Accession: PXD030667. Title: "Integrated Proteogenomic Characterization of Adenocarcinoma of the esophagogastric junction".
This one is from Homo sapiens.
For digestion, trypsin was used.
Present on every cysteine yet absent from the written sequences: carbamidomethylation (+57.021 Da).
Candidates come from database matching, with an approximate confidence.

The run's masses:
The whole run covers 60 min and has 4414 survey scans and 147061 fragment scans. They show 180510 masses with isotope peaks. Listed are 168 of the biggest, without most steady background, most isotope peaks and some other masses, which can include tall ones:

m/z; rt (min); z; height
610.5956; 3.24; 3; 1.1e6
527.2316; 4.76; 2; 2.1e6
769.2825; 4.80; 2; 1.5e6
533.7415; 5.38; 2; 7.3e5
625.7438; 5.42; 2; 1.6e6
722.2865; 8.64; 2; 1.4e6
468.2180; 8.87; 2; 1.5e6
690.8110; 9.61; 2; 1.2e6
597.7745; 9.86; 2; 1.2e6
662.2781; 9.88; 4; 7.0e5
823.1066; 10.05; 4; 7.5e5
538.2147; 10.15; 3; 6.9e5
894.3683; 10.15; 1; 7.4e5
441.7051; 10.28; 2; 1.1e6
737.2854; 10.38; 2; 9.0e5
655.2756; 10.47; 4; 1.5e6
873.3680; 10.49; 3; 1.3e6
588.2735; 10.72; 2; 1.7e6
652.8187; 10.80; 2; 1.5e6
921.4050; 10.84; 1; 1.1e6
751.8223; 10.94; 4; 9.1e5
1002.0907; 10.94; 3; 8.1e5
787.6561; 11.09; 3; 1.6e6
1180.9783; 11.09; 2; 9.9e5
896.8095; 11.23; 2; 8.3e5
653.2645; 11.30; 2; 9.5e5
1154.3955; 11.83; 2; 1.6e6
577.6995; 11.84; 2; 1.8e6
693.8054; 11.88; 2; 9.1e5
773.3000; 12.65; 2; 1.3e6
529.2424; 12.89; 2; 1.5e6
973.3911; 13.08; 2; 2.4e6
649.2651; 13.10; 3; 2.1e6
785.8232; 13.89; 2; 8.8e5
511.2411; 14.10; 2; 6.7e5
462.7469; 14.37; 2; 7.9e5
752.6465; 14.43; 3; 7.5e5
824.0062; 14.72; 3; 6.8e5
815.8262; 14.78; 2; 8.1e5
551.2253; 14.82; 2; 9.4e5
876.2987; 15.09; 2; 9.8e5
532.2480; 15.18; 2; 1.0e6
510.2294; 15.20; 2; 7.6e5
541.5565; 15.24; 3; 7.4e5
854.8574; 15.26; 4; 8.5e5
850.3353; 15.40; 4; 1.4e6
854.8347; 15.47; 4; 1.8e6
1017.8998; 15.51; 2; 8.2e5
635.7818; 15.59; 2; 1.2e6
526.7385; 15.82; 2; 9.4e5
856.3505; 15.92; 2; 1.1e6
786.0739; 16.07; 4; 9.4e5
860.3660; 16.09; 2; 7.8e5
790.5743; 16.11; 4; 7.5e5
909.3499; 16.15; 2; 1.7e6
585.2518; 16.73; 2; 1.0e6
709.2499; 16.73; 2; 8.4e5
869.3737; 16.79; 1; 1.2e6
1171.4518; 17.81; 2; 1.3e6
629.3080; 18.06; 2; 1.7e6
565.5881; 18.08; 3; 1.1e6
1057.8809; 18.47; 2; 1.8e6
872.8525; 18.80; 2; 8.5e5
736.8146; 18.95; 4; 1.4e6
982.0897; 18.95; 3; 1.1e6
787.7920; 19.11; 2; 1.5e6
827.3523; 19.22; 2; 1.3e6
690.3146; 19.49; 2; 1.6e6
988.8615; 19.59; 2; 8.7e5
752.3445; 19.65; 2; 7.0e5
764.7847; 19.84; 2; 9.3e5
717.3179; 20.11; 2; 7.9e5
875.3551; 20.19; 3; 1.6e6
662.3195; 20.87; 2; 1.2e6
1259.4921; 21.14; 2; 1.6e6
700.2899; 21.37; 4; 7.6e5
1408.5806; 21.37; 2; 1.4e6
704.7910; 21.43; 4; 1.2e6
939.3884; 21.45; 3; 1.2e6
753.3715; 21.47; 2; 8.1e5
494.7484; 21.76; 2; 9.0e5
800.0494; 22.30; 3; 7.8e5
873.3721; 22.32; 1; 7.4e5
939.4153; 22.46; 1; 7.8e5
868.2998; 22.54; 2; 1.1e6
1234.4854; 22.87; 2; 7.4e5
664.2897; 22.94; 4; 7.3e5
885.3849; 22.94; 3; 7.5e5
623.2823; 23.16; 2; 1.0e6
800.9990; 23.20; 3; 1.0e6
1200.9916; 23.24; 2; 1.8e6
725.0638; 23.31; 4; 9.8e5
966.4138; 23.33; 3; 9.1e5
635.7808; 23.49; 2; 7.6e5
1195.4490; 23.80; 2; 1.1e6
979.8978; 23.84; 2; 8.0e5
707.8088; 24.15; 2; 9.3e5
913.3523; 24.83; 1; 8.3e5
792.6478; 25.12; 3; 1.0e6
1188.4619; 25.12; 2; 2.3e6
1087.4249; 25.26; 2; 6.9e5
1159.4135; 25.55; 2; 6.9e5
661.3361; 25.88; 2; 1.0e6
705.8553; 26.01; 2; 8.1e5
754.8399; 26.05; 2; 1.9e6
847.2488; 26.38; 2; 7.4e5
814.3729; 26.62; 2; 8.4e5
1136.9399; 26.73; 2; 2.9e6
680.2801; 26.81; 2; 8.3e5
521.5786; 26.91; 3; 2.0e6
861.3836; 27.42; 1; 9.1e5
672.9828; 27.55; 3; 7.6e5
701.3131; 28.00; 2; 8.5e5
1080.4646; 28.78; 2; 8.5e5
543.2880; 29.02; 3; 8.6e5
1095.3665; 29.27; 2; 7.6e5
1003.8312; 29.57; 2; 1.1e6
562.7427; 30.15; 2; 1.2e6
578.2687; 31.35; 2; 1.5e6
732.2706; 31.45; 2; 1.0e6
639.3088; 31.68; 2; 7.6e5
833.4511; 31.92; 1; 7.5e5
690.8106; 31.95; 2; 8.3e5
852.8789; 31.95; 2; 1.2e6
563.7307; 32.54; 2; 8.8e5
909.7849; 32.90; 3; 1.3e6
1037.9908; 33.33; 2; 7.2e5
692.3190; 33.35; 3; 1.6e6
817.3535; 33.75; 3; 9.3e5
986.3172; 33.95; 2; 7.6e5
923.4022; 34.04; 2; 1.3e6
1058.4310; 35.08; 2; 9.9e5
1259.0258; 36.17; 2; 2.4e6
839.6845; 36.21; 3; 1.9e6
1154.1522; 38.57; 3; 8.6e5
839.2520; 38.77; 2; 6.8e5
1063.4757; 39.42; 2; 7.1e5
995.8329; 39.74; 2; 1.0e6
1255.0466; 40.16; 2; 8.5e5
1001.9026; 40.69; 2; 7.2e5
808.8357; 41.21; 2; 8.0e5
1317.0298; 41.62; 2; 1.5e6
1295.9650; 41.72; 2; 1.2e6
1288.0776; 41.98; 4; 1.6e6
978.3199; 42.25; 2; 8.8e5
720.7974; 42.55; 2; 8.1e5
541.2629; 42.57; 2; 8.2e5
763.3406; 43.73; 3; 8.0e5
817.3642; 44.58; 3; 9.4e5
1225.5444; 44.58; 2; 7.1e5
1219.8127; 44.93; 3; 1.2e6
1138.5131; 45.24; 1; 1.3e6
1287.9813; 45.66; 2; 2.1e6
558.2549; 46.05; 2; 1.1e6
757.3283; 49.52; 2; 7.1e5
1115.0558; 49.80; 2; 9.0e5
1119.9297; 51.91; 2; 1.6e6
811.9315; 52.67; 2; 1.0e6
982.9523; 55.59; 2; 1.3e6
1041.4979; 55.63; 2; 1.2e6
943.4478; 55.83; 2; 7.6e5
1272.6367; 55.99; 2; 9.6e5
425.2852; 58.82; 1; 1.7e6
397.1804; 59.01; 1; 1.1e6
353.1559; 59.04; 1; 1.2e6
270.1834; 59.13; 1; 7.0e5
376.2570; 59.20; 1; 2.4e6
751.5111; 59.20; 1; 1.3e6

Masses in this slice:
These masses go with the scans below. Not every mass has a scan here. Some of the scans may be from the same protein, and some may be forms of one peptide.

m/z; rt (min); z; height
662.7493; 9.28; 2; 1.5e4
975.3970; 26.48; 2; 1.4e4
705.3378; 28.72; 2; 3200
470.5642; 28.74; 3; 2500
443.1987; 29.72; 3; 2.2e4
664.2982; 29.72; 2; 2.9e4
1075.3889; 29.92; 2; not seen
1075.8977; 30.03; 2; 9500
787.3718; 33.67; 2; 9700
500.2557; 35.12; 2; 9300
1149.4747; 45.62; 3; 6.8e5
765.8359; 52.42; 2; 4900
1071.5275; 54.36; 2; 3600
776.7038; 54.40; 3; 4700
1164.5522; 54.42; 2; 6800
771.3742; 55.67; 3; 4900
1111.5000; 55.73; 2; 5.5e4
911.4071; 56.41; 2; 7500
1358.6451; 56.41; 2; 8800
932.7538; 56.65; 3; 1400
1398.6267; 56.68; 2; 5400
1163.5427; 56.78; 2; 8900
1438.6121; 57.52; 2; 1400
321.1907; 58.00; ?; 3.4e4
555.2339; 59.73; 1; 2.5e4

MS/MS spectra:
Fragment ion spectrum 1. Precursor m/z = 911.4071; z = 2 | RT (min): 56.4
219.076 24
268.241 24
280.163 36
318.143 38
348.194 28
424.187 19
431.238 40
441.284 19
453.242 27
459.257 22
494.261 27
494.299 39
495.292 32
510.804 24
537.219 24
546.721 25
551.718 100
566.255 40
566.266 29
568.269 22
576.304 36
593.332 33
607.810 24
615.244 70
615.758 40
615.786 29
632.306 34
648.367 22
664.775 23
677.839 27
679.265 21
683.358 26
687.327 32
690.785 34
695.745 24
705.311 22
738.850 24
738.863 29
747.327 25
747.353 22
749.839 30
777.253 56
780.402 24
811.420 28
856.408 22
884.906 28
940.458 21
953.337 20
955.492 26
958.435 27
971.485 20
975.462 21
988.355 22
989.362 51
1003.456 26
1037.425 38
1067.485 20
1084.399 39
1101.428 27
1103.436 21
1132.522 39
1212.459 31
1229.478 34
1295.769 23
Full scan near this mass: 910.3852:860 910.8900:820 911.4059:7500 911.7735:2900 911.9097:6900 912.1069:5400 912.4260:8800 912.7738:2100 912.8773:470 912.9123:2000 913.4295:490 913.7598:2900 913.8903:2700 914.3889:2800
Rank 1: YLM[+15.9949]AS[+79.9663]DPNLQVLGAAY
Chance of being right: 80%
Other candidates: none of these (20%)
Peak annotations:
- 424.19: b3
- 494.26: y5
- 593.33: y6
- 679.27: b6-H3PO4
- 777.25: b6
- 988.36: b8
- 1003.46: b9-H3PO4
- 1084.40: b9-NH3
- 1101.43: b9
- 1212.46: b10-NH3
- 1229.48: b10

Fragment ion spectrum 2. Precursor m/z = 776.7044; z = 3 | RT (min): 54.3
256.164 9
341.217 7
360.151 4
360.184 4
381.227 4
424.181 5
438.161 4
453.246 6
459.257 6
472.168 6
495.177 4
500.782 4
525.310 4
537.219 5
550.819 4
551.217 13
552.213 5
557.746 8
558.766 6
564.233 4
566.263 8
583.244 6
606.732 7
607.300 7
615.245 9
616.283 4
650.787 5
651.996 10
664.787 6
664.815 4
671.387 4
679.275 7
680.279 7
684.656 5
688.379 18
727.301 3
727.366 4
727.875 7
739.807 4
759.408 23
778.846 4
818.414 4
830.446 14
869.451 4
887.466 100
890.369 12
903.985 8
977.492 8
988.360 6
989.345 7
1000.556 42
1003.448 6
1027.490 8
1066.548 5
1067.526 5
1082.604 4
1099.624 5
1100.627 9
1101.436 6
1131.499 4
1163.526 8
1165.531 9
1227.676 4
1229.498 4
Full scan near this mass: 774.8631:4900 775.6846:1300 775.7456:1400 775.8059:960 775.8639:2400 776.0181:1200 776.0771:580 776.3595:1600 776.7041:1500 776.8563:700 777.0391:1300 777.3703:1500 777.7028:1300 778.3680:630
Rank 1: YLM[+15.9949]AS[+79.9663]DPNLQVLGAAYIQHK
Chance of being right: 99%
Peak annotations:
- 341.22: internal-LQV
- 453.25: internal-PNLQ
- 500.78: y9^2+
- 525.31: y4
- 679.28: b6-H3PO4
- 684.66: y18^3+
- 688.38: y5
- 759.41: y6
- 830.45: y7
- 887.47: y8
- 890.37: b8-H3PO4
- 903.99: y17-H3PO4^2+
- 977.49: y18-H3PO4^2+
- 988.36: b8
- 1000.56: y9
- 1003.45: b9-H3PO4
- 1082.60: y10-NH3
- 1099.62: y10
- 1101.44: b9
- 1131.50: b10-H3PO4
- 1227.68: y11
- 1229.50: b10

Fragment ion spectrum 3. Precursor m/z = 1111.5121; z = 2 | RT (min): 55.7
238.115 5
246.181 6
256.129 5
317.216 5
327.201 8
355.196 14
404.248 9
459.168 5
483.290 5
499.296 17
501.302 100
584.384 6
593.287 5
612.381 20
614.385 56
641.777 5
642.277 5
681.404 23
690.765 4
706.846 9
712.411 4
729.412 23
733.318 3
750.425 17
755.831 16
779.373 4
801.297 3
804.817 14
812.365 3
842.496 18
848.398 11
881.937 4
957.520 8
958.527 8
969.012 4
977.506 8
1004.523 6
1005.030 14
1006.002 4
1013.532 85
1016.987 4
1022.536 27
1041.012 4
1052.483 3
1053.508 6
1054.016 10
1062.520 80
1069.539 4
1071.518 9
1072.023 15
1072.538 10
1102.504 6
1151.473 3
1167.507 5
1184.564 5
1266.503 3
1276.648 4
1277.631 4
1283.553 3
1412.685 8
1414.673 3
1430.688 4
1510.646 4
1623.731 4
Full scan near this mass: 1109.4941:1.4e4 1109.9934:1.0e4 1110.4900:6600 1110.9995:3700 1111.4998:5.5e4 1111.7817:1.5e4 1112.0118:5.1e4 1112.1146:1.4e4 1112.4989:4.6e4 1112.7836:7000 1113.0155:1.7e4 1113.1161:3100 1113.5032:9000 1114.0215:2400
Rank 1: TLQRLS[+79.9663]S[+79.9663]GFDDIDLPSAVK
Chance of being right: 98%
Peak annotations:
- 238.12: internal-PSA-H2O
- 246.18: y2
- 256.13: internal-PSA
- 317.22: y3
- 355.20: internal-PSAV
- 404.25: y4
- 459.17: internal-DDID
- 483.29: y5-H2O
- 499.30: b4
- 501.30: y5
- 584.38: a5
- 612.38: b5
- 614.39: y6
- 641.78: b11-H3PO4^2+
- 642.28: b11-H3PO4^2+ isotope
- 681.40: b6-H3PO4
- 690.77: b11^2+
- 729.41: y7
- 755.83: b13-H3PO4^2+
- 779.37: b6
- 804.82: b13^2+
- 812.37: b14-H3PO4^2+
- 842.50: y8
- 848.40: b7-H3PO4
- 957.52: y9
- 958.53: y9 isotope
- 1052.48: b9-H3PO4
- 1062.52: precursor-H3PO4^2+
- 1072.54: y10
- 1102.50: precursor-H2O^2+
- 1167.51: b10-H3PO4
- 1276.65: y12
- 1510.65: b13-H3PO4
- 1623.73: b14-H3PO4

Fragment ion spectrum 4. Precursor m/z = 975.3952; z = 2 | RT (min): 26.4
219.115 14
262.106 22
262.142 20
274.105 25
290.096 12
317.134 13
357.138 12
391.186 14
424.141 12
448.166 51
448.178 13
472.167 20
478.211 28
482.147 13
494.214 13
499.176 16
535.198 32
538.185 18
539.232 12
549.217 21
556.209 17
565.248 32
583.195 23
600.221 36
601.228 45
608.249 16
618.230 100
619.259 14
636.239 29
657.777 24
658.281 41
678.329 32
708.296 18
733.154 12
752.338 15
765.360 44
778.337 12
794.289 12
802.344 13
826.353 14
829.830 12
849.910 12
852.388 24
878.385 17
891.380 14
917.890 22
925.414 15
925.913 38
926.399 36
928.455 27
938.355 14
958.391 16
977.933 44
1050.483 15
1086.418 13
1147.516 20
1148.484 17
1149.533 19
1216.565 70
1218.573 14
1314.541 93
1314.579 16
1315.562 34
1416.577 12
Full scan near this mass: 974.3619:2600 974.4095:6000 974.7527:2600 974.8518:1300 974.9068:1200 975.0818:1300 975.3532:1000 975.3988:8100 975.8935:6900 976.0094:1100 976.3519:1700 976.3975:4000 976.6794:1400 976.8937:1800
Rank 1: SSSADSTPS[+79.9663]PTSSLSSEDK
Chance of being right: 99%
Peak annotations:
- 262.11: b3
- 262.14: y2
- 391.19: y3
- 448.17: b5
- 478.21: y4
- 535.20: b6
- 565.25: y5
- 608.25: a7
- 618.23: b7-H2O
- 636.24: b7
- 657.78: y12^2+
- 678.33: y6
- 708.30: y13^2+
- 765.36: y7
- 852.39: y8
- 926.40: precursor-H3PO4^2+
- 1050.48: y10
- 1216.57: y12-H3PO4
- 1314.54: y12

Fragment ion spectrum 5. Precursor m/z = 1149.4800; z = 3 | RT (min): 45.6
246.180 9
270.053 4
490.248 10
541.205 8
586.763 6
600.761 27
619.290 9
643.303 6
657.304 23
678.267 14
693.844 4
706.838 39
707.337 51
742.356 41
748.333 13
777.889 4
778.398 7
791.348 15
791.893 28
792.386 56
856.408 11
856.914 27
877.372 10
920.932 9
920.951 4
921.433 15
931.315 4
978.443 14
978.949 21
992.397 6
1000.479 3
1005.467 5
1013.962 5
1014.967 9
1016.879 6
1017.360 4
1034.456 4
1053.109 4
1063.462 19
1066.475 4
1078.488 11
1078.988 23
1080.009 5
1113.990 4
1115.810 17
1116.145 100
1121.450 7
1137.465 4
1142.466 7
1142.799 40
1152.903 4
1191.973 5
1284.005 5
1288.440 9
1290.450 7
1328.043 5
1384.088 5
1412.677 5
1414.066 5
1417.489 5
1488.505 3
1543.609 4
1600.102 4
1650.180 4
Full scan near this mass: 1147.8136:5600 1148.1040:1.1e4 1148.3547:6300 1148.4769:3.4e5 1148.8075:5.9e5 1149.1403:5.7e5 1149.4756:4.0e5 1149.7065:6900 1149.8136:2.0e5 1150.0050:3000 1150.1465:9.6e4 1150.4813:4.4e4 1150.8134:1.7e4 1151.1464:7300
Rank 1: no reliable match

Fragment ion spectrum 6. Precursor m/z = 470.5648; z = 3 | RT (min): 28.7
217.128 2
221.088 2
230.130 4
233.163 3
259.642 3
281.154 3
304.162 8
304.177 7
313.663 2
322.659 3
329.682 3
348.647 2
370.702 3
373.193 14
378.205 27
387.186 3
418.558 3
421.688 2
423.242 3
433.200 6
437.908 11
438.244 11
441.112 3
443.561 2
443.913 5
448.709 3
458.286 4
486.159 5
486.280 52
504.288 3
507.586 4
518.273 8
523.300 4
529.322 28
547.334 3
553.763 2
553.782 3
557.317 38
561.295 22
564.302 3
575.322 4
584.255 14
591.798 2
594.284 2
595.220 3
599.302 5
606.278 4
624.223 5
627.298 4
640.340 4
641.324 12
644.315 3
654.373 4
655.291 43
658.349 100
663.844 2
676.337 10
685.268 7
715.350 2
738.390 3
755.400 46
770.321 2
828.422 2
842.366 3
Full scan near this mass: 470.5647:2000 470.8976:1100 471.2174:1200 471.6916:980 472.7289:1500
Rank 1: RFS[+79.9663]LAPPKEER
Chance of being right: 99%
Peak annotations:
- 281.15: y4^2+
- 304.16: y2
- 304.18: b2
- 329.68: y5^2+
- 373.19: b3-H3PO4
- 378.21: y6^2+
- 387.19: internal-KEE
- 433.20: y3
- 437.91: precursor-H3PO4^3+
- 438.24: precursor-H3PO4^3+ isotope
- 486.28: b4-H3PO4
- 553.76: y9^2+
- 553.78: b9^2+
- 557.32: b5-H3PO4
- 561.30: y4
- 584.26: b4
- 627.30: y10^2+
- 640.34: y5-H2O
- 641.32: y5-NH3
- 654.37: b6-H3PO4
- 655.29: b5
- 658.35: y5
- 738.39: y6-NH3
- 755.40: y6

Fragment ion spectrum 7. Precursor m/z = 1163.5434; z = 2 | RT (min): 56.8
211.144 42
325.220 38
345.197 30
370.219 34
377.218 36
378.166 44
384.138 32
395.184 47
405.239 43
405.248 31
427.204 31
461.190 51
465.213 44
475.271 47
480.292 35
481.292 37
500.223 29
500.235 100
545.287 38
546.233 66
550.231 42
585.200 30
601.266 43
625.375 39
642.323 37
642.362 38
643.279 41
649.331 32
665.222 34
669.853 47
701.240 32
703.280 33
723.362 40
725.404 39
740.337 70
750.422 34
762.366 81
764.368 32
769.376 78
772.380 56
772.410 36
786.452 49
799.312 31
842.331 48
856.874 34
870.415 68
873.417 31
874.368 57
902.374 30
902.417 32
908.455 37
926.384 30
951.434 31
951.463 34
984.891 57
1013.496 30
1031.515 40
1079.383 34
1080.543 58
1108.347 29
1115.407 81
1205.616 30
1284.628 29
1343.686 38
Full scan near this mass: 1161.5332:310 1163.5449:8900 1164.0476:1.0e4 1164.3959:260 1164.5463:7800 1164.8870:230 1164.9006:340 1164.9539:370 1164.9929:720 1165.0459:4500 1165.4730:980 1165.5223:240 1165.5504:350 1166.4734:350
Rank 1: DEPPPLSPAPLT[+79.9663]PATPSSLDPF
Chance of being right: 35%
Other candidates: DEPPPLS[+79.9663]PAPLTPATPSSLDPF (25%); none of these (40%)
These differ only in where the modification sits.
Peak annotations, taking the likeliest candidate:
- 378.17: y3
- 649.33: b6
- 762.37: y7
- 1013.50: y10-H2O
- 1031.52: y10

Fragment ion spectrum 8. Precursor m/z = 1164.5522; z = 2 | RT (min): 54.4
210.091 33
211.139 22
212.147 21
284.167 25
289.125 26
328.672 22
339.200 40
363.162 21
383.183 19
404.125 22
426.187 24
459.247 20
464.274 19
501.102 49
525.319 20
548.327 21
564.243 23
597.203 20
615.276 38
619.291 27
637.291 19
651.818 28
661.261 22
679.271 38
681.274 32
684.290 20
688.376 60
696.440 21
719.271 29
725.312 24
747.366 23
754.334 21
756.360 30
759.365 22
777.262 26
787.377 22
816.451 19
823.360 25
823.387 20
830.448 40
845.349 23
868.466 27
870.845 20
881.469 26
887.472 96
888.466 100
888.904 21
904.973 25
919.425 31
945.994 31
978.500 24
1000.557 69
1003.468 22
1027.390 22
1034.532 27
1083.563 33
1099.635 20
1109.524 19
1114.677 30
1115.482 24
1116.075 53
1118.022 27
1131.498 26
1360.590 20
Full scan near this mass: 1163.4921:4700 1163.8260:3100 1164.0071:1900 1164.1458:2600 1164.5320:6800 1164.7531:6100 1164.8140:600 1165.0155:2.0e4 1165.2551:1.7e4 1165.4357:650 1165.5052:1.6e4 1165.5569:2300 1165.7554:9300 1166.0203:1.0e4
Same neutral mass as scan 2, in a different charge state and at about the same time. Shared peaks include scan 2's y4, y5, y7, y8, y9 and y10.
Rank 1: YLM[+15.9949]AS[+79.9663]DPNLQVLGAAYIQHK
Chance of being right: 99%
Peak annotations:
- 284.17: y2
- 501.10: internal-M[+15.9949]AS[+79.9663]D
- 525.32: y4
- 564.24: b5-H3PO4
- 679.27: b6-H3PO4
- 688.38: y5
- 777.26: b6
- 830.45: y7
- 868.47: y16-H3PO4^2+
- 887.47: y8
- 1000.56: y9
- 1003.47: b9-H3PO4
- 1099.64: y10
- 1131.50: b10-H3PO4

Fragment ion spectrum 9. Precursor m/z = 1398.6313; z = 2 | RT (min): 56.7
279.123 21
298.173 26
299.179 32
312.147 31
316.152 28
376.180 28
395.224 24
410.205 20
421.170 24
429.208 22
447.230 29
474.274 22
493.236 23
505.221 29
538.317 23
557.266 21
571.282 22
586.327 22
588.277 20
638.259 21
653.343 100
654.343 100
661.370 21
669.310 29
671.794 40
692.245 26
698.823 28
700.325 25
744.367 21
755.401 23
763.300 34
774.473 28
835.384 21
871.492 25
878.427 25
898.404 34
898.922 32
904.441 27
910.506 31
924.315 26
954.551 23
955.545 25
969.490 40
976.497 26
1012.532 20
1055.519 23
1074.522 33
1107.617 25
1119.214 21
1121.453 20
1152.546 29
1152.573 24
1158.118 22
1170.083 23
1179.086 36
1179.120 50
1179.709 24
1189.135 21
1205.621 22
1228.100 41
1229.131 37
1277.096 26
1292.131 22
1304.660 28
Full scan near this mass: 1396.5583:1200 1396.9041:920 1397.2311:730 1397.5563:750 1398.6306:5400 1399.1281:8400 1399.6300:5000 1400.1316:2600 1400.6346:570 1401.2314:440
Rank 1: DEPPPLSPAPLT[+79.9663]PAT[+79.9663]PSSLDPFFSR
Chance of being right: 85%
Other candidates: none of these (15%)
Peak annotations:
- 421.17: b4-H2O
- 653.34: y5
- 904.44: b9
- 1055.52: y9
- 1152.57: y10
- 1179.09: y22-H3PO4^2+
- 1292.13: y24-H3PO4^2+

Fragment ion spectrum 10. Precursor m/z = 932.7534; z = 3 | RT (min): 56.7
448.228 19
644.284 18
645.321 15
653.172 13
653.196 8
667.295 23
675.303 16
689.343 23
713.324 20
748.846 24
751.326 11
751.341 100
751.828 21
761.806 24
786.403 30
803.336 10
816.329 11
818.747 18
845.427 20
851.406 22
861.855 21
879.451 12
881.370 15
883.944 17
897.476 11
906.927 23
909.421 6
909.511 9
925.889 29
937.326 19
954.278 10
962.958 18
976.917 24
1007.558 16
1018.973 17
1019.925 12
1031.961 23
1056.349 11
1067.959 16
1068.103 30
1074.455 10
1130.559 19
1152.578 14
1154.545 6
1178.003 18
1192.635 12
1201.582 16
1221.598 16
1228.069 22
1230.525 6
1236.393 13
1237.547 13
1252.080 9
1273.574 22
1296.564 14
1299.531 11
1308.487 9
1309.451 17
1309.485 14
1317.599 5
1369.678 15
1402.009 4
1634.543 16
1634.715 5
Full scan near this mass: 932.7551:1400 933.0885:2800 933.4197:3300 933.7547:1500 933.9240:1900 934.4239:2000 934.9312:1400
Rank 1: DEPPPLS[+79.9663]PAPLTPAT[+79.9663]PSSLDPFFSR
Chance of being right: 80%
Other candidates: none of these (20%)
Peak annotations:
- 667.30: y11^2+
- 751.34: y13^2+
- 816.33: b7
- 851.41: y23^3+
- 906.93: y16^2+
- 1074.46: y19^2+
- 1130.56: y21-H3PO4^2+
- 1152.58: y10
- 1228.07: y22^2+

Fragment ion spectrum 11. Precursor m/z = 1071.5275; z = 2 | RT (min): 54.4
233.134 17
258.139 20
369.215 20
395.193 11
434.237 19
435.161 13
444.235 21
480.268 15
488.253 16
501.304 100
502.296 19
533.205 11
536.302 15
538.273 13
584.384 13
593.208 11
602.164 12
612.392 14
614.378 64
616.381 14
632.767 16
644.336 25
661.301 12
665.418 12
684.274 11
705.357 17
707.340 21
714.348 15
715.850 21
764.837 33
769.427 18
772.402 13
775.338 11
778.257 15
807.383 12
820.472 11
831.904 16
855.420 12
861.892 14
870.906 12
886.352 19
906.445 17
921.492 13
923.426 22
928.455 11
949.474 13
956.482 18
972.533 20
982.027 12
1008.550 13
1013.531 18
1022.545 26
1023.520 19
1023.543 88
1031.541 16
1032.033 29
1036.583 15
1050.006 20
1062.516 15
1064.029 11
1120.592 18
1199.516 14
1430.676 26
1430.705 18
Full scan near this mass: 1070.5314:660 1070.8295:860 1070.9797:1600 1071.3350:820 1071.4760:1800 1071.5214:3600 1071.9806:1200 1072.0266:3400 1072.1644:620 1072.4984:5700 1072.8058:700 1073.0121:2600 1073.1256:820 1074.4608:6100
Rank 1: T[+79.9663]LQRLSSGFDDIDLPSAVK
Chance of being right: 40%
Other candidates: TLQRLS[+79.9663]SGFDDIDLPSAVK (30%); TLQRLSS[+79.9663]GFDDIDLPSAVK (20%)
These differ only in where the modification sits.
Peak annotations, taking the likeliest candidate:
- 369.22: internal-LPSA
- 501.30: y5
- 614.38: y6
- 715.85: b13-H3PO4^2+
- 764.84: b13^2+
- 772.40: b14-H3PO4^2+
- 923.43: b8
- 949.47: b18-H3PO4^2+
- 972.53: b9-H3PO4
- 1022.55: precursor-H3PO4^2+
- 1062.52: precursor-H2O^2+
- 1430.71: b13-H3PO4

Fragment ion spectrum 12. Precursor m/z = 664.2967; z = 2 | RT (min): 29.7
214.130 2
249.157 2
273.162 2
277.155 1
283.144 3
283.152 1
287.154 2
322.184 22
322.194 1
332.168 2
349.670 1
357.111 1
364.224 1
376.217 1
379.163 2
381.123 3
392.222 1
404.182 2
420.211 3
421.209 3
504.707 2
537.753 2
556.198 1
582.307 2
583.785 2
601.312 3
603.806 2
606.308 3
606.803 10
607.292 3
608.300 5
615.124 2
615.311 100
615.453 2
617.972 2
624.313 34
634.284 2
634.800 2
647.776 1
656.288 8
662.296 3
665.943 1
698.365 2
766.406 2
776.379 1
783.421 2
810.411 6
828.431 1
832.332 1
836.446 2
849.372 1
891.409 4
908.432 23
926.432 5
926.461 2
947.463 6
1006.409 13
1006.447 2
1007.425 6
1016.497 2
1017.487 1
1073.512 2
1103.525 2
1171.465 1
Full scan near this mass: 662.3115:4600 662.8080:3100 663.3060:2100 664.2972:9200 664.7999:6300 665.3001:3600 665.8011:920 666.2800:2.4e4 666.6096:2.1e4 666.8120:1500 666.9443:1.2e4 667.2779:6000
Rank 1: RGS[+79.9663]HPYIDFR
Chance of being right: 99%
Peak annotations:
- 214.13: b2
- 283.15: b3-H3PO4
- 322.18: y2
- 381.12: b3
- 420.21: b4-H3PO4
- 615.31: precursor-H3PO4^2+
- 810.41: y6
- 908.43: b8-H3PO4
- 947.46: y7
- 1006.41: b8
- 1016.50: y8-H3PO4
- 1073.51: y9-H3PO4
- 1171.47: y9

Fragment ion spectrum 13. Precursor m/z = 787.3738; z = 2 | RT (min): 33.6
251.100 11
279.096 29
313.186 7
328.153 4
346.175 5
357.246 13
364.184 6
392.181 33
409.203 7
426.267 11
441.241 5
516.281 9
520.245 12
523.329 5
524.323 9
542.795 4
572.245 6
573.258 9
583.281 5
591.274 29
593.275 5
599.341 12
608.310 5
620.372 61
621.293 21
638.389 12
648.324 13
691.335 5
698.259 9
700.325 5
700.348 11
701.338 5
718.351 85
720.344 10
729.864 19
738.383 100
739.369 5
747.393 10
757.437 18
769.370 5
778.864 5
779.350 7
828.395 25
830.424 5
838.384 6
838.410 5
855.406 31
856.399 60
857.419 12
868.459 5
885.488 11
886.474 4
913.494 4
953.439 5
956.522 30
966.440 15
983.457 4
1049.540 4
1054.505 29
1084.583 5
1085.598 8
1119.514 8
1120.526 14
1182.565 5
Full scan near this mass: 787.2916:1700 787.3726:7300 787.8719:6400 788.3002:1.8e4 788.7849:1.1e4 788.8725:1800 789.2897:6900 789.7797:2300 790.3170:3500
Rank 1: DYLQAQHPPS[+79.9663]PIK
Chance of being right: 99%
Peak annotations:
- 251.10: a2
- 279.10: b2
- 313.19: internal-LQA
- 357.25: y3
- 364.18: a3
- 392.18: b3
- 426.27: y4-H3PO4
- 441.24: internal-LQAQ
- 520.25: b4
- 523.33: y5-H3PO4
- 542.80: y10-H3PO4^2+
- 572.25: internal-PPS[+79.9663]PI
- 573.26: b5-H2O
- 583.28: y10-NH3^2+
- 591.27: b5
- 599.34: y11-H3PO4^2+
- 620.37: y6-H3PO4
- 621.29: y5
- 648.32: y11^2+
- 700.35: y6-H2O
- 701.34: b6-H2O
- 718.35: y6
- 729.86: y12^2+
- 738.38: precursor-H3PO4^2+
- 757.44: y7-H3PO4
- 778.86: precursor-NH3^2+
- 828.40: a7
- 838.38: b7-H2O
- 855.41: y7
- 856.40: b7
- 885.49: y8-H3PO4
- 953.44: b8
- 956.52: y9-H3PO4
- 966.44: y8-NH3
- 983.46: y8
- 1054.51: y9
- 1084.58: y10-H3PO4
- 1119.51: b10-H3PO4
- 1182.57: y10

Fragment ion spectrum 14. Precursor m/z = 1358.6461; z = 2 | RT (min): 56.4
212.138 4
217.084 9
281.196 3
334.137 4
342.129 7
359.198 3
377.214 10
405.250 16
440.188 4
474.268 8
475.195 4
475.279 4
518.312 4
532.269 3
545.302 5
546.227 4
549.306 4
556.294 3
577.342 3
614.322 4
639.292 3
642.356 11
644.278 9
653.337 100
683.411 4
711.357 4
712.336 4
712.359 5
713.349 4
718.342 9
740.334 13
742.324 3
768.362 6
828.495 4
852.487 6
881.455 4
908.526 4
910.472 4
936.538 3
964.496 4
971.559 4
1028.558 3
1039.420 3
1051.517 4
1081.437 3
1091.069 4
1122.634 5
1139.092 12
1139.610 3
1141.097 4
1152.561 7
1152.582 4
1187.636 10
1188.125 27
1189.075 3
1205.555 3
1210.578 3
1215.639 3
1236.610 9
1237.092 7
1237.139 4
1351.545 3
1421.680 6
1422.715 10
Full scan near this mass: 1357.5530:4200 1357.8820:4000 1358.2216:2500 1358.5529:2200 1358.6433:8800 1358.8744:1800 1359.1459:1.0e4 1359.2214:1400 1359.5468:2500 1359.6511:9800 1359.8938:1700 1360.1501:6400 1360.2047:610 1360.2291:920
Rank 1: DEPPPLSPAPLT[+79.9663]PATPSSLDPFFSR
Chance of being right: 50%
Other candidates: DEPPPLS[+79.9663]PAPLTPATPSSLDPFFSR (30%); DEPPPLSPAPLTPAT[+79.9663]PSSLDPFFSR (10%)
These differ only in where the modification sits.
Peak annotations, taking the likeliest candidate:
- 217.08: a2
- 342.13: b3
- 405.25: internal-PPPL
- 556.29: y4
- 653.34: y5
- 711.36: y13^2+
- 718.34: b7-H2O
- 768.36: y6
- 881.46: y7
- 1139.09: y22-H3PO4^2+
- 1152.56: y10
- 1187.64: y23-H3PO4^2+
- 1236.61: y23^2+
- 1421.68: y13

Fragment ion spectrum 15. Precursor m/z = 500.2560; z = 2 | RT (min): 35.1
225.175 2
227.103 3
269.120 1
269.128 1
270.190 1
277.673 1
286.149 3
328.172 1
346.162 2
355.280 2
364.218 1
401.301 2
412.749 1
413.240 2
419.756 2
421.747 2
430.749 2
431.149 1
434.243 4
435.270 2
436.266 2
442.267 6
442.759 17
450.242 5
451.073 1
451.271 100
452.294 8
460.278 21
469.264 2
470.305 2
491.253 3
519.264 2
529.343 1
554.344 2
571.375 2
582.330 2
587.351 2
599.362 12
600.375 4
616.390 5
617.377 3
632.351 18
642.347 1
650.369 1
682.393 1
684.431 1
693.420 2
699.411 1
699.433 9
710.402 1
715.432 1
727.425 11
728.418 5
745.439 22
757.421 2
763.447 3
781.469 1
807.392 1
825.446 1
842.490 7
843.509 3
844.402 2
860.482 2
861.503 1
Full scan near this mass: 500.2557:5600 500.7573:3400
Rank 1: RLLS[+79.9663]FQR
Chance of being right: 95%
Peak annotations:
- 270.19: b2
- 286.15: y2-NH3
- 355.28: a3
- 364.22: b6-H3PO4^2+
- 450.24: y3
- 451.27: precursor-H3PO4^2+
- 452.29: b4-H3PO4
- 491.25: precursor-H2O^2+
- 519.26: y4-H3PO4
- 599.36: b5-H3PO4
- 632.35: y5-H3PO4
- 727.43: b6-H3PO4
- 745.44: y6-H3PO4
- 807.39: b6-H2O

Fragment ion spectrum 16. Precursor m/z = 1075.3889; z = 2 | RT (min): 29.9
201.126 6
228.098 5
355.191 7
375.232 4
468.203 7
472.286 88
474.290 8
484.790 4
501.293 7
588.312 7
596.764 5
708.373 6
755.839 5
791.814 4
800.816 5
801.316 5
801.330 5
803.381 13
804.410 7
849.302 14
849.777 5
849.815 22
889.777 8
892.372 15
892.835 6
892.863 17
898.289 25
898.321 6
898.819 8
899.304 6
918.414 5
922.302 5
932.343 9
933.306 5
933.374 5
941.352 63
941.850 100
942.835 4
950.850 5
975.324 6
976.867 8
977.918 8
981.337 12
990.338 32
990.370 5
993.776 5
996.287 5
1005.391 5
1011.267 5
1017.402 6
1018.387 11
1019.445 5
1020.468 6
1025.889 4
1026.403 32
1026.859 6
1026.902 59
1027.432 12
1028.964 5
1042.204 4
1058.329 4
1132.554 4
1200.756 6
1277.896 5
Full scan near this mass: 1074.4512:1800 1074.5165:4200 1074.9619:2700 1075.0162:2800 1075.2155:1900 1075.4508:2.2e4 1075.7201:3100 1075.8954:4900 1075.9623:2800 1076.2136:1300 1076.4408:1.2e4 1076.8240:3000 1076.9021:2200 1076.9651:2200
Rank 1: VAPSPDS[+79.9663]DS[+79.9663]DTDSEDPSLR
Chance of being right: 60%
Other candidates: VAPSPDSDS[+79.9663]DT[+79.9663]DSEDPSLR (25%)
These differ only in where the modification sits.
Peak annotations, taking the likeliest candidate:
- 355.19: b4
- 375.23: y3
- 472.29: y4
- 803.38: y7
- 849.30: b8
- 849.78: y14^2+
- 889.78: y15-NH3^2+
- 892.84: y16-H3PO4^2+
- 898.29: y15^2+
- 918.41: y8
- 933.31: y16-NH3^2+
- 941.35: y17-H3PO4^2+
- 941.85: y17-H3PO4^2+ isotope
- 976.87: y18-H3PO4^2+
- 981.34: y17-H2O^2+
- 990.34: y17^2+
- 1019.45: y9
- 1026.40: precursor-H3PO4^2+
- 1026.90: precursor-H3PO4^2+ isotope

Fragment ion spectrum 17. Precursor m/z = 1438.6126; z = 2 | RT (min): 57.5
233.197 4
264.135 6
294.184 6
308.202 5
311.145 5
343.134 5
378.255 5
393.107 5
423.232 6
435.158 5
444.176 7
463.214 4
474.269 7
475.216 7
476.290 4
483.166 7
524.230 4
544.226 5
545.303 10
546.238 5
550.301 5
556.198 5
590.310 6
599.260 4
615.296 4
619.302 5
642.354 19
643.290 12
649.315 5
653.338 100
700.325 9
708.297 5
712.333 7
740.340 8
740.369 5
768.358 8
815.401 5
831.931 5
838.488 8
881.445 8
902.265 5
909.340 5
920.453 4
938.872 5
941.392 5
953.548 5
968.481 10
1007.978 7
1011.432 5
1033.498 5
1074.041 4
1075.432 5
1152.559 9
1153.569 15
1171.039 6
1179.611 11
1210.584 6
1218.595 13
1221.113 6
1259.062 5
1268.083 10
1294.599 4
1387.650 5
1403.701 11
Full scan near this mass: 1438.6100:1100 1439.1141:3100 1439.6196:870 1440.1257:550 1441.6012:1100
Rank 1: DEPPPLS[+79.9663]PAPLT[+79.9663]PAT[+79.9663]PSSLDPFFSR
Chance of being right: 65%
Other candidates: none of these (35%)
Peak annotations:
- 649.32: b6
- 653.34: y5
- 768.36: y6
- 881.45: y7
- 968.48: y8
- 1152.56: y10
- 1403.70: y13-H3PO4

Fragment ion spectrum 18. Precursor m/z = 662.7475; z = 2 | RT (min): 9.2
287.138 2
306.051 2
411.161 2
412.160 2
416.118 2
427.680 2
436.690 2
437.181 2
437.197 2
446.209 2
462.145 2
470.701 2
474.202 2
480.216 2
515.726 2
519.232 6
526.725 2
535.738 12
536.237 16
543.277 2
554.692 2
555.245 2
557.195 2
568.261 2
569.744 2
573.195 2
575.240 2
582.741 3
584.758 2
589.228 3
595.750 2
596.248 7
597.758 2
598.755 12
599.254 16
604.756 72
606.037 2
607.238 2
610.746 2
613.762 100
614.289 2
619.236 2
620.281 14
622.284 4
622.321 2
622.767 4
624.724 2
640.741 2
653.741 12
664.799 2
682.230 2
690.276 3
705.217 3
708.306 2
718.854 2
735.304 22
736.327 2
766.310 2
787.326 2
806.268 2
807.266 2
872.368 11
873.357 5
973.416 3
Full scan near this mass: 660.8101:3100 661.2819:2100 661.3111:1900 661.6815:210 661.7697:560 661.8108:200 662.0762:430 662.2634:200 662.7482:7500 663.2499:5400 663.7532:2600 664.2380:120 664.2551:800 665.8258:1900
Rank 1: SS[+79.9663]PTHDTPSCR
Chance of being right: 90%
Other candidates: S[+79.9663]SPTHDTPSCR (10%)
These differ only in where the modification sits.
Peak annotations, taking the likeliest candidate:
- 427.68: y7-H2O^2+
- 436.69: y7^2+
- 519.23: y4
- 526.73: y9-H2O^2+
- 535.74: y9^2+
- 607.24: b6-H3PO4
- 613.76: precursor-H3PO4^2+
- 619.24: y10^2+
- 620.28: y5
- 653.74: precursor-H2O^2+
- 705.22: b6
- 708.31: b7-H3PO4
- 735.30: y6
- 806.27: b7
- 807.27: b7 isotope
- 872.37: y7
- 973.42: y8

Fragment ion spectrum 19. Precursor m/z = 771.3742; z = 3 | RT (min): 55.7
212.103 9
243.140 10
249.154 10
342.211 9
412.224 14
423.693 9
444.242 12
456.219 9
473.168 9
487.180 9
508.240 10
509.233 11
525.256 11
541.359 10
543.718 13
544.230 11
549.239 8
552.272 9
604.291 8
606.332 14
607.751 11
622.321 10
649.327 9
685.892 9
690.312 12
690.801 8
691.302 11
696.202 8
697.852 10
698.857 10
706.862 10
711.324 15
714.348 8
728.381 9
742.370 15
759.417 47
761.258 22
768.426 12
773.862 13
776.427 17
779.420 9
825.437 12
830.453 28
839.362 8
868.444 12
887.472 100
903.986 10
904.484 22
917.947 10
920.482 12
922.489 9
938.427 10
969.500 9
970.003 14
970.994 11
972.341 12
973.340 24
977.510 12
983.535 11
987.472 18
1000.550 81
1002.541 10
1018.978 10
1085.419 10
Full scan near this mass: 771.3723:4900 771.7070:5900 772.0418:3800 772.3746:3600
Against scan 8, the neutral mass is about 15.99 Da lighter. Recurring here: scan 8's y7, y8 and y9. Moved by the same mass: that scan's b6 to 761.26.
Rank 1: YLMAS[+79.9663]DPNLQVLGAAYIQHK
Chance of being right: 95%
Peak annotations:
- 212.10: internal-PN
- 412.22: y3
- 444.24: y8^2+
- 759.42: y6
- 761.26: b6
- 776.43: y14^2+
- 825.44: y15-NH3^2+
- 830.45: y7
- 868.44: y16-H3PO4^2+
- 887.47: y8
- 903.99: y17-H3PO4^2+
- 969.50: y18-H3PO4^2+
- 970.00: y18-H3PO4^2+ isotope
- 972.34: b8
- 983.54: y9-NH3
- 987.47: b9-H3PO4
- 1000.55: y9
- 1085.42: b9

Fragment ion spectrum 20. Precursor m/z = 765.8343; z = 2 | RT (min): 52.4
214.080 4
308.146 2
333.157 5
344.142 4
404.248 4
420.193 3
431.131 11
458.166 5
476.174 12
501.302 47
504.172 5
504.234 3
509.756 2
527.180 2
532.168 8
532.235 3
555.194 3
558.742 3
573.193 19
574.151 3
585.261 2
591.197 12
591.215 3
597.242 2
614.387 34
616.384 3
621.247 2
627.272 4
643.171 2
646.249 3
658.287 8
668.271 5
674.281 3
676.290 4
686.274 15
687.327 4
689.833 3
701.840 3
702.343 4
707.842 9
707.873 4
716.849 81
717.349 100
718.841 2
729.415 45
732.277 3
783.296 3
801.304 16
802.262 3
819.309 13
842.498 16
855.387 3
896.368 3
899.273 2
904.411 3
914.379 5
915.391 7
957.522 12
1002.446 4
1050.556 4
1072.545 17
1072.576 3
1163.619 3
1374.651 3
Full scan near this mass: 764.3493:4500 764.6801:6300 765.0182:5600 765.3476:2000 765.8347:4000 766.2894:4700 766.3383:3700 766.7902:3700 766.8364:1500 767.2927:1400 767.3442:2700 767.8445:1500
Against scan 3, this peptide measures about 691.36 Da lighter. Shared peaks include scan 3's y4, y5, y6, y7, y8, y9 and y10.
Rank 1: S[+79.9663]SGFDDIDLPSAVK
Chance of being right: 50%
Other candidates: SS[+79.9663]GFDDIDLPSAVK (45%)
These differ only in where the modification sits.
Peak annotations, taking the likeliest candidate:
- 214.08: b3-H3PO4
- 344.14: internal-DDI
- 404.25: y4
- 476.17: b5-H3PO4
- 501.30: y5
- 574.15: b5
- 591.20: b6-H3PO4
- 614.39: y6
- 716.85: precursor-H3PO4^2+
- 717.35: precursor-H3PO4^2+ isotope
- 729.42: y7
- 802.26: b7
- 819.31: b8-H3PO4
- 842.50: y8
- 899.27: b8-H2O
- 957.52: y9
- 1072.55: y10

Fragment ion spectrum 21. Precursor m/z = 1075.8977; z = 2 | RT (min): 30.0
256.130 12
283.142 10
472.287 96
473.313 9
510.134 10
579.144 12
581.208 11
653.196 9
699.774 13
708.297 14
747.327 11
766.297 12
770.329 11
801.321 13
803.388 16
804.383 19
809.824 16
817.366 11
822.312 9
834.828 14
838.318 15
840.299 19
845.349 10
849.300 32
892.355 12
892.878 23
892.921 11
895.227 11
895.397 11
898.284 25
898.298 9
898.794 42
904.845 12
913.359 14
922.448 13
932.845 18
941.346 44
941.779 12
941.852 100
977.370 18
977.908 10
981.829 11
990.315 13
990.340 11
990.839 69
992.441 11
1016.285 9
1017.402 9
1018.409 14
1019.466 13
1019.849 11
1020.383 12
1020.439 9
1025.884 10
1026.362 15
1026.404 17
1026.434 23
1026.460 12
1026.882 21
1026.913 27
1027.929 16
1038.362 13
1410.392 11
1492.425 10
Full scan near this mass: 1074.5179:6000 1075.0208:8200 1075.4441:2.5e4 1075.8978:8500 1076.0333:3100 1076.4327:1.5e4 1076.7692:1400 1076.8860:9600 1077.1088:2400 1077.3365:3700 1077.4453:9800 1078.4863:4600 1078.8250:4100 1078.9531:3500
Rank 1: VAPSPDS[+79.9663]DS[+79.9663]DTDSEDPSLR at M+1
Chance of being right: 65%
Other candidates: VAPS[+79.9663]PDSDS[+79.9663]DTDSEDPSLR at M+1 (10%); VAPS[+79.9663]PDS[+79.9663]DSDTDSEDPSLR at M+1 (5%); none of these (20%)
These differ only in where the modification sits.
Peak annotations, taking the likeliest candidate:
- 256.13: internal-APS
- 472.29: y4
- 803.39: y7
- 849.30: b8
- 898.30: y15^2+
- 898.79: y15^2+ isotope
- 941.35: y17-H3PO4^2+
- 941.85: y17-H3PO4^2+ isotope
- 981.83: y17-NH3^2+
- 990.34: y17^2+
- 990.84: y17^2+ isotope
- 1019.47: y9
- 1026.40: precursor-H3PO4^2+

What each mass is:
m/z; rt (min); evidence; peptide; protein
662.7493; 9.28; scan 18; SS[+79.9663]PTHDTPSCR (site uncertain); CCDC88C
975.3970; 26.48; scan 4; SSSADSTPS[+79.9663]PTSSLSSEDK; CCDC88C
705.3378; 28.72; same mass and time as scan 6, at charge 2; RFS[+79.9663]LAPPKEER; CCDC88C
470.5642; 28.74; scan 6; RFS[+79.9663]LAPPKEER; CCDC88C
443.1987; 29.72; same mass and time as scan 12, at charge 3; RGS[+79.9663]HPYIDFR; PDE7A
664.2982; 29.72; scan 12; RGS[+79.9663]HPYIDFR; PDE7A
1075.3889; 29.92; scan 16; VAPSPDS[+79.9663]DS[+79.9663]DTDSEDPSLR (site uncertain); MLXIPL
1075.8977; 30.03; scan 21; VAPSPDS[+79.9663]DS[+79.9663]DTDSEDPSLR at M+1 (uncertain); MLXIPL, if the peptide is right
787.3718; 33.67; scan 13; DYLQAQHPPS[+79.9663]PIK; CCDC88C
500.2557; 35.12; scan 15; RLLS[+79.9663]FQR; PDE7A (or a close relative)
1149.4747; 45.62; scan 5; unknown; -
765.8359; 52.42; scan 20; S[+79.9663]SGFDDIDLPSAVK (site uncertain); PKP3
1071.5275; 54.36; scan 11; T[+79.9663]LQRLSSGFDDIDLPSAVK (site uncertain); PKP3
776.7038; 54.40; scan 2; YLM[+15.9949]AS[+79.9663]DPNLQVLGAAYIQHK; PKP3
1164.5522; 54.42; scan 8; YLM[+15.9949]AS[+79.9663]DPNLQVLGAAYIQHK; PKP3
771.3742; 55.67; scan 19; YLMAS[+79.9663]DPNLQVLGAAYIQHK; PKP3
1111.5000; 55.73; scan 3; TLQRLS[+79.9663]S[+79.9663]GFDDIDLPSAVK; PKP3
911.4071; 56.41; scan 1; YLM[+15.9949]AS[+79.9663]DPNLQVLGAAY (uncertain); PKP3, if the peptide is right
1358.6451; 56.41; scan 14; DEPPPLSPAPLT[+79.9663]PATPSSLDPFFSR (site uncertain); HUWE1
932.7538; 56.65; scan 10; DEPPPLS[+79.9663]PAPLTPAT[+79.9663]PSSLDPFFSR (uncertain); HUWE1, if the peptide is right
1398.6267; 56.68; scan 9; DEPPPLSPAPLT[+79.9663]PAT[+79.9663]PSSLDPFFSR; HUWE1
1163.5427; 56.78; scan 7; DEPPPLSPAPLT[+79.9663]PATPSSLDPF (only a guess); HUWE1, if the peptide is right
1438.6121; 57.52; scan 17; DEPPPLS[+79.9663]PAPLT[+79.9663]PAT[+79.9663]PSSLDPFFSR (uncertain); HUWE1, if the peptide is right
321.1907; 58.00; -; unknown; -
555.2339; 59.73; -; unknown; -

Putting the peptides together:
- Scans 2, 3, 8, 11, 19 and 20: 3 peptides of Plakophilin-3 (PKP3, Q9Y446). These scans cover residues 308-346 of its 797 residues. Scan 1 may belong here too.
- Scans 4, 6, 13 and 18: 4 peptides of Protein Daple (CCDC88C, Q9P219). These scans cover residues 218-249, 1682-1692 and 1885-1895 of its 2028 residues.
- Scans 12 and 15: 2 peptides of High affinity 3',5'-cyclic-AMP phosphodiesterase 7A (PDE7A, Q13946). These scans cover residues 82-91 and 110-116 of its 482 residues. 1 of the peptides could also come from a close relative.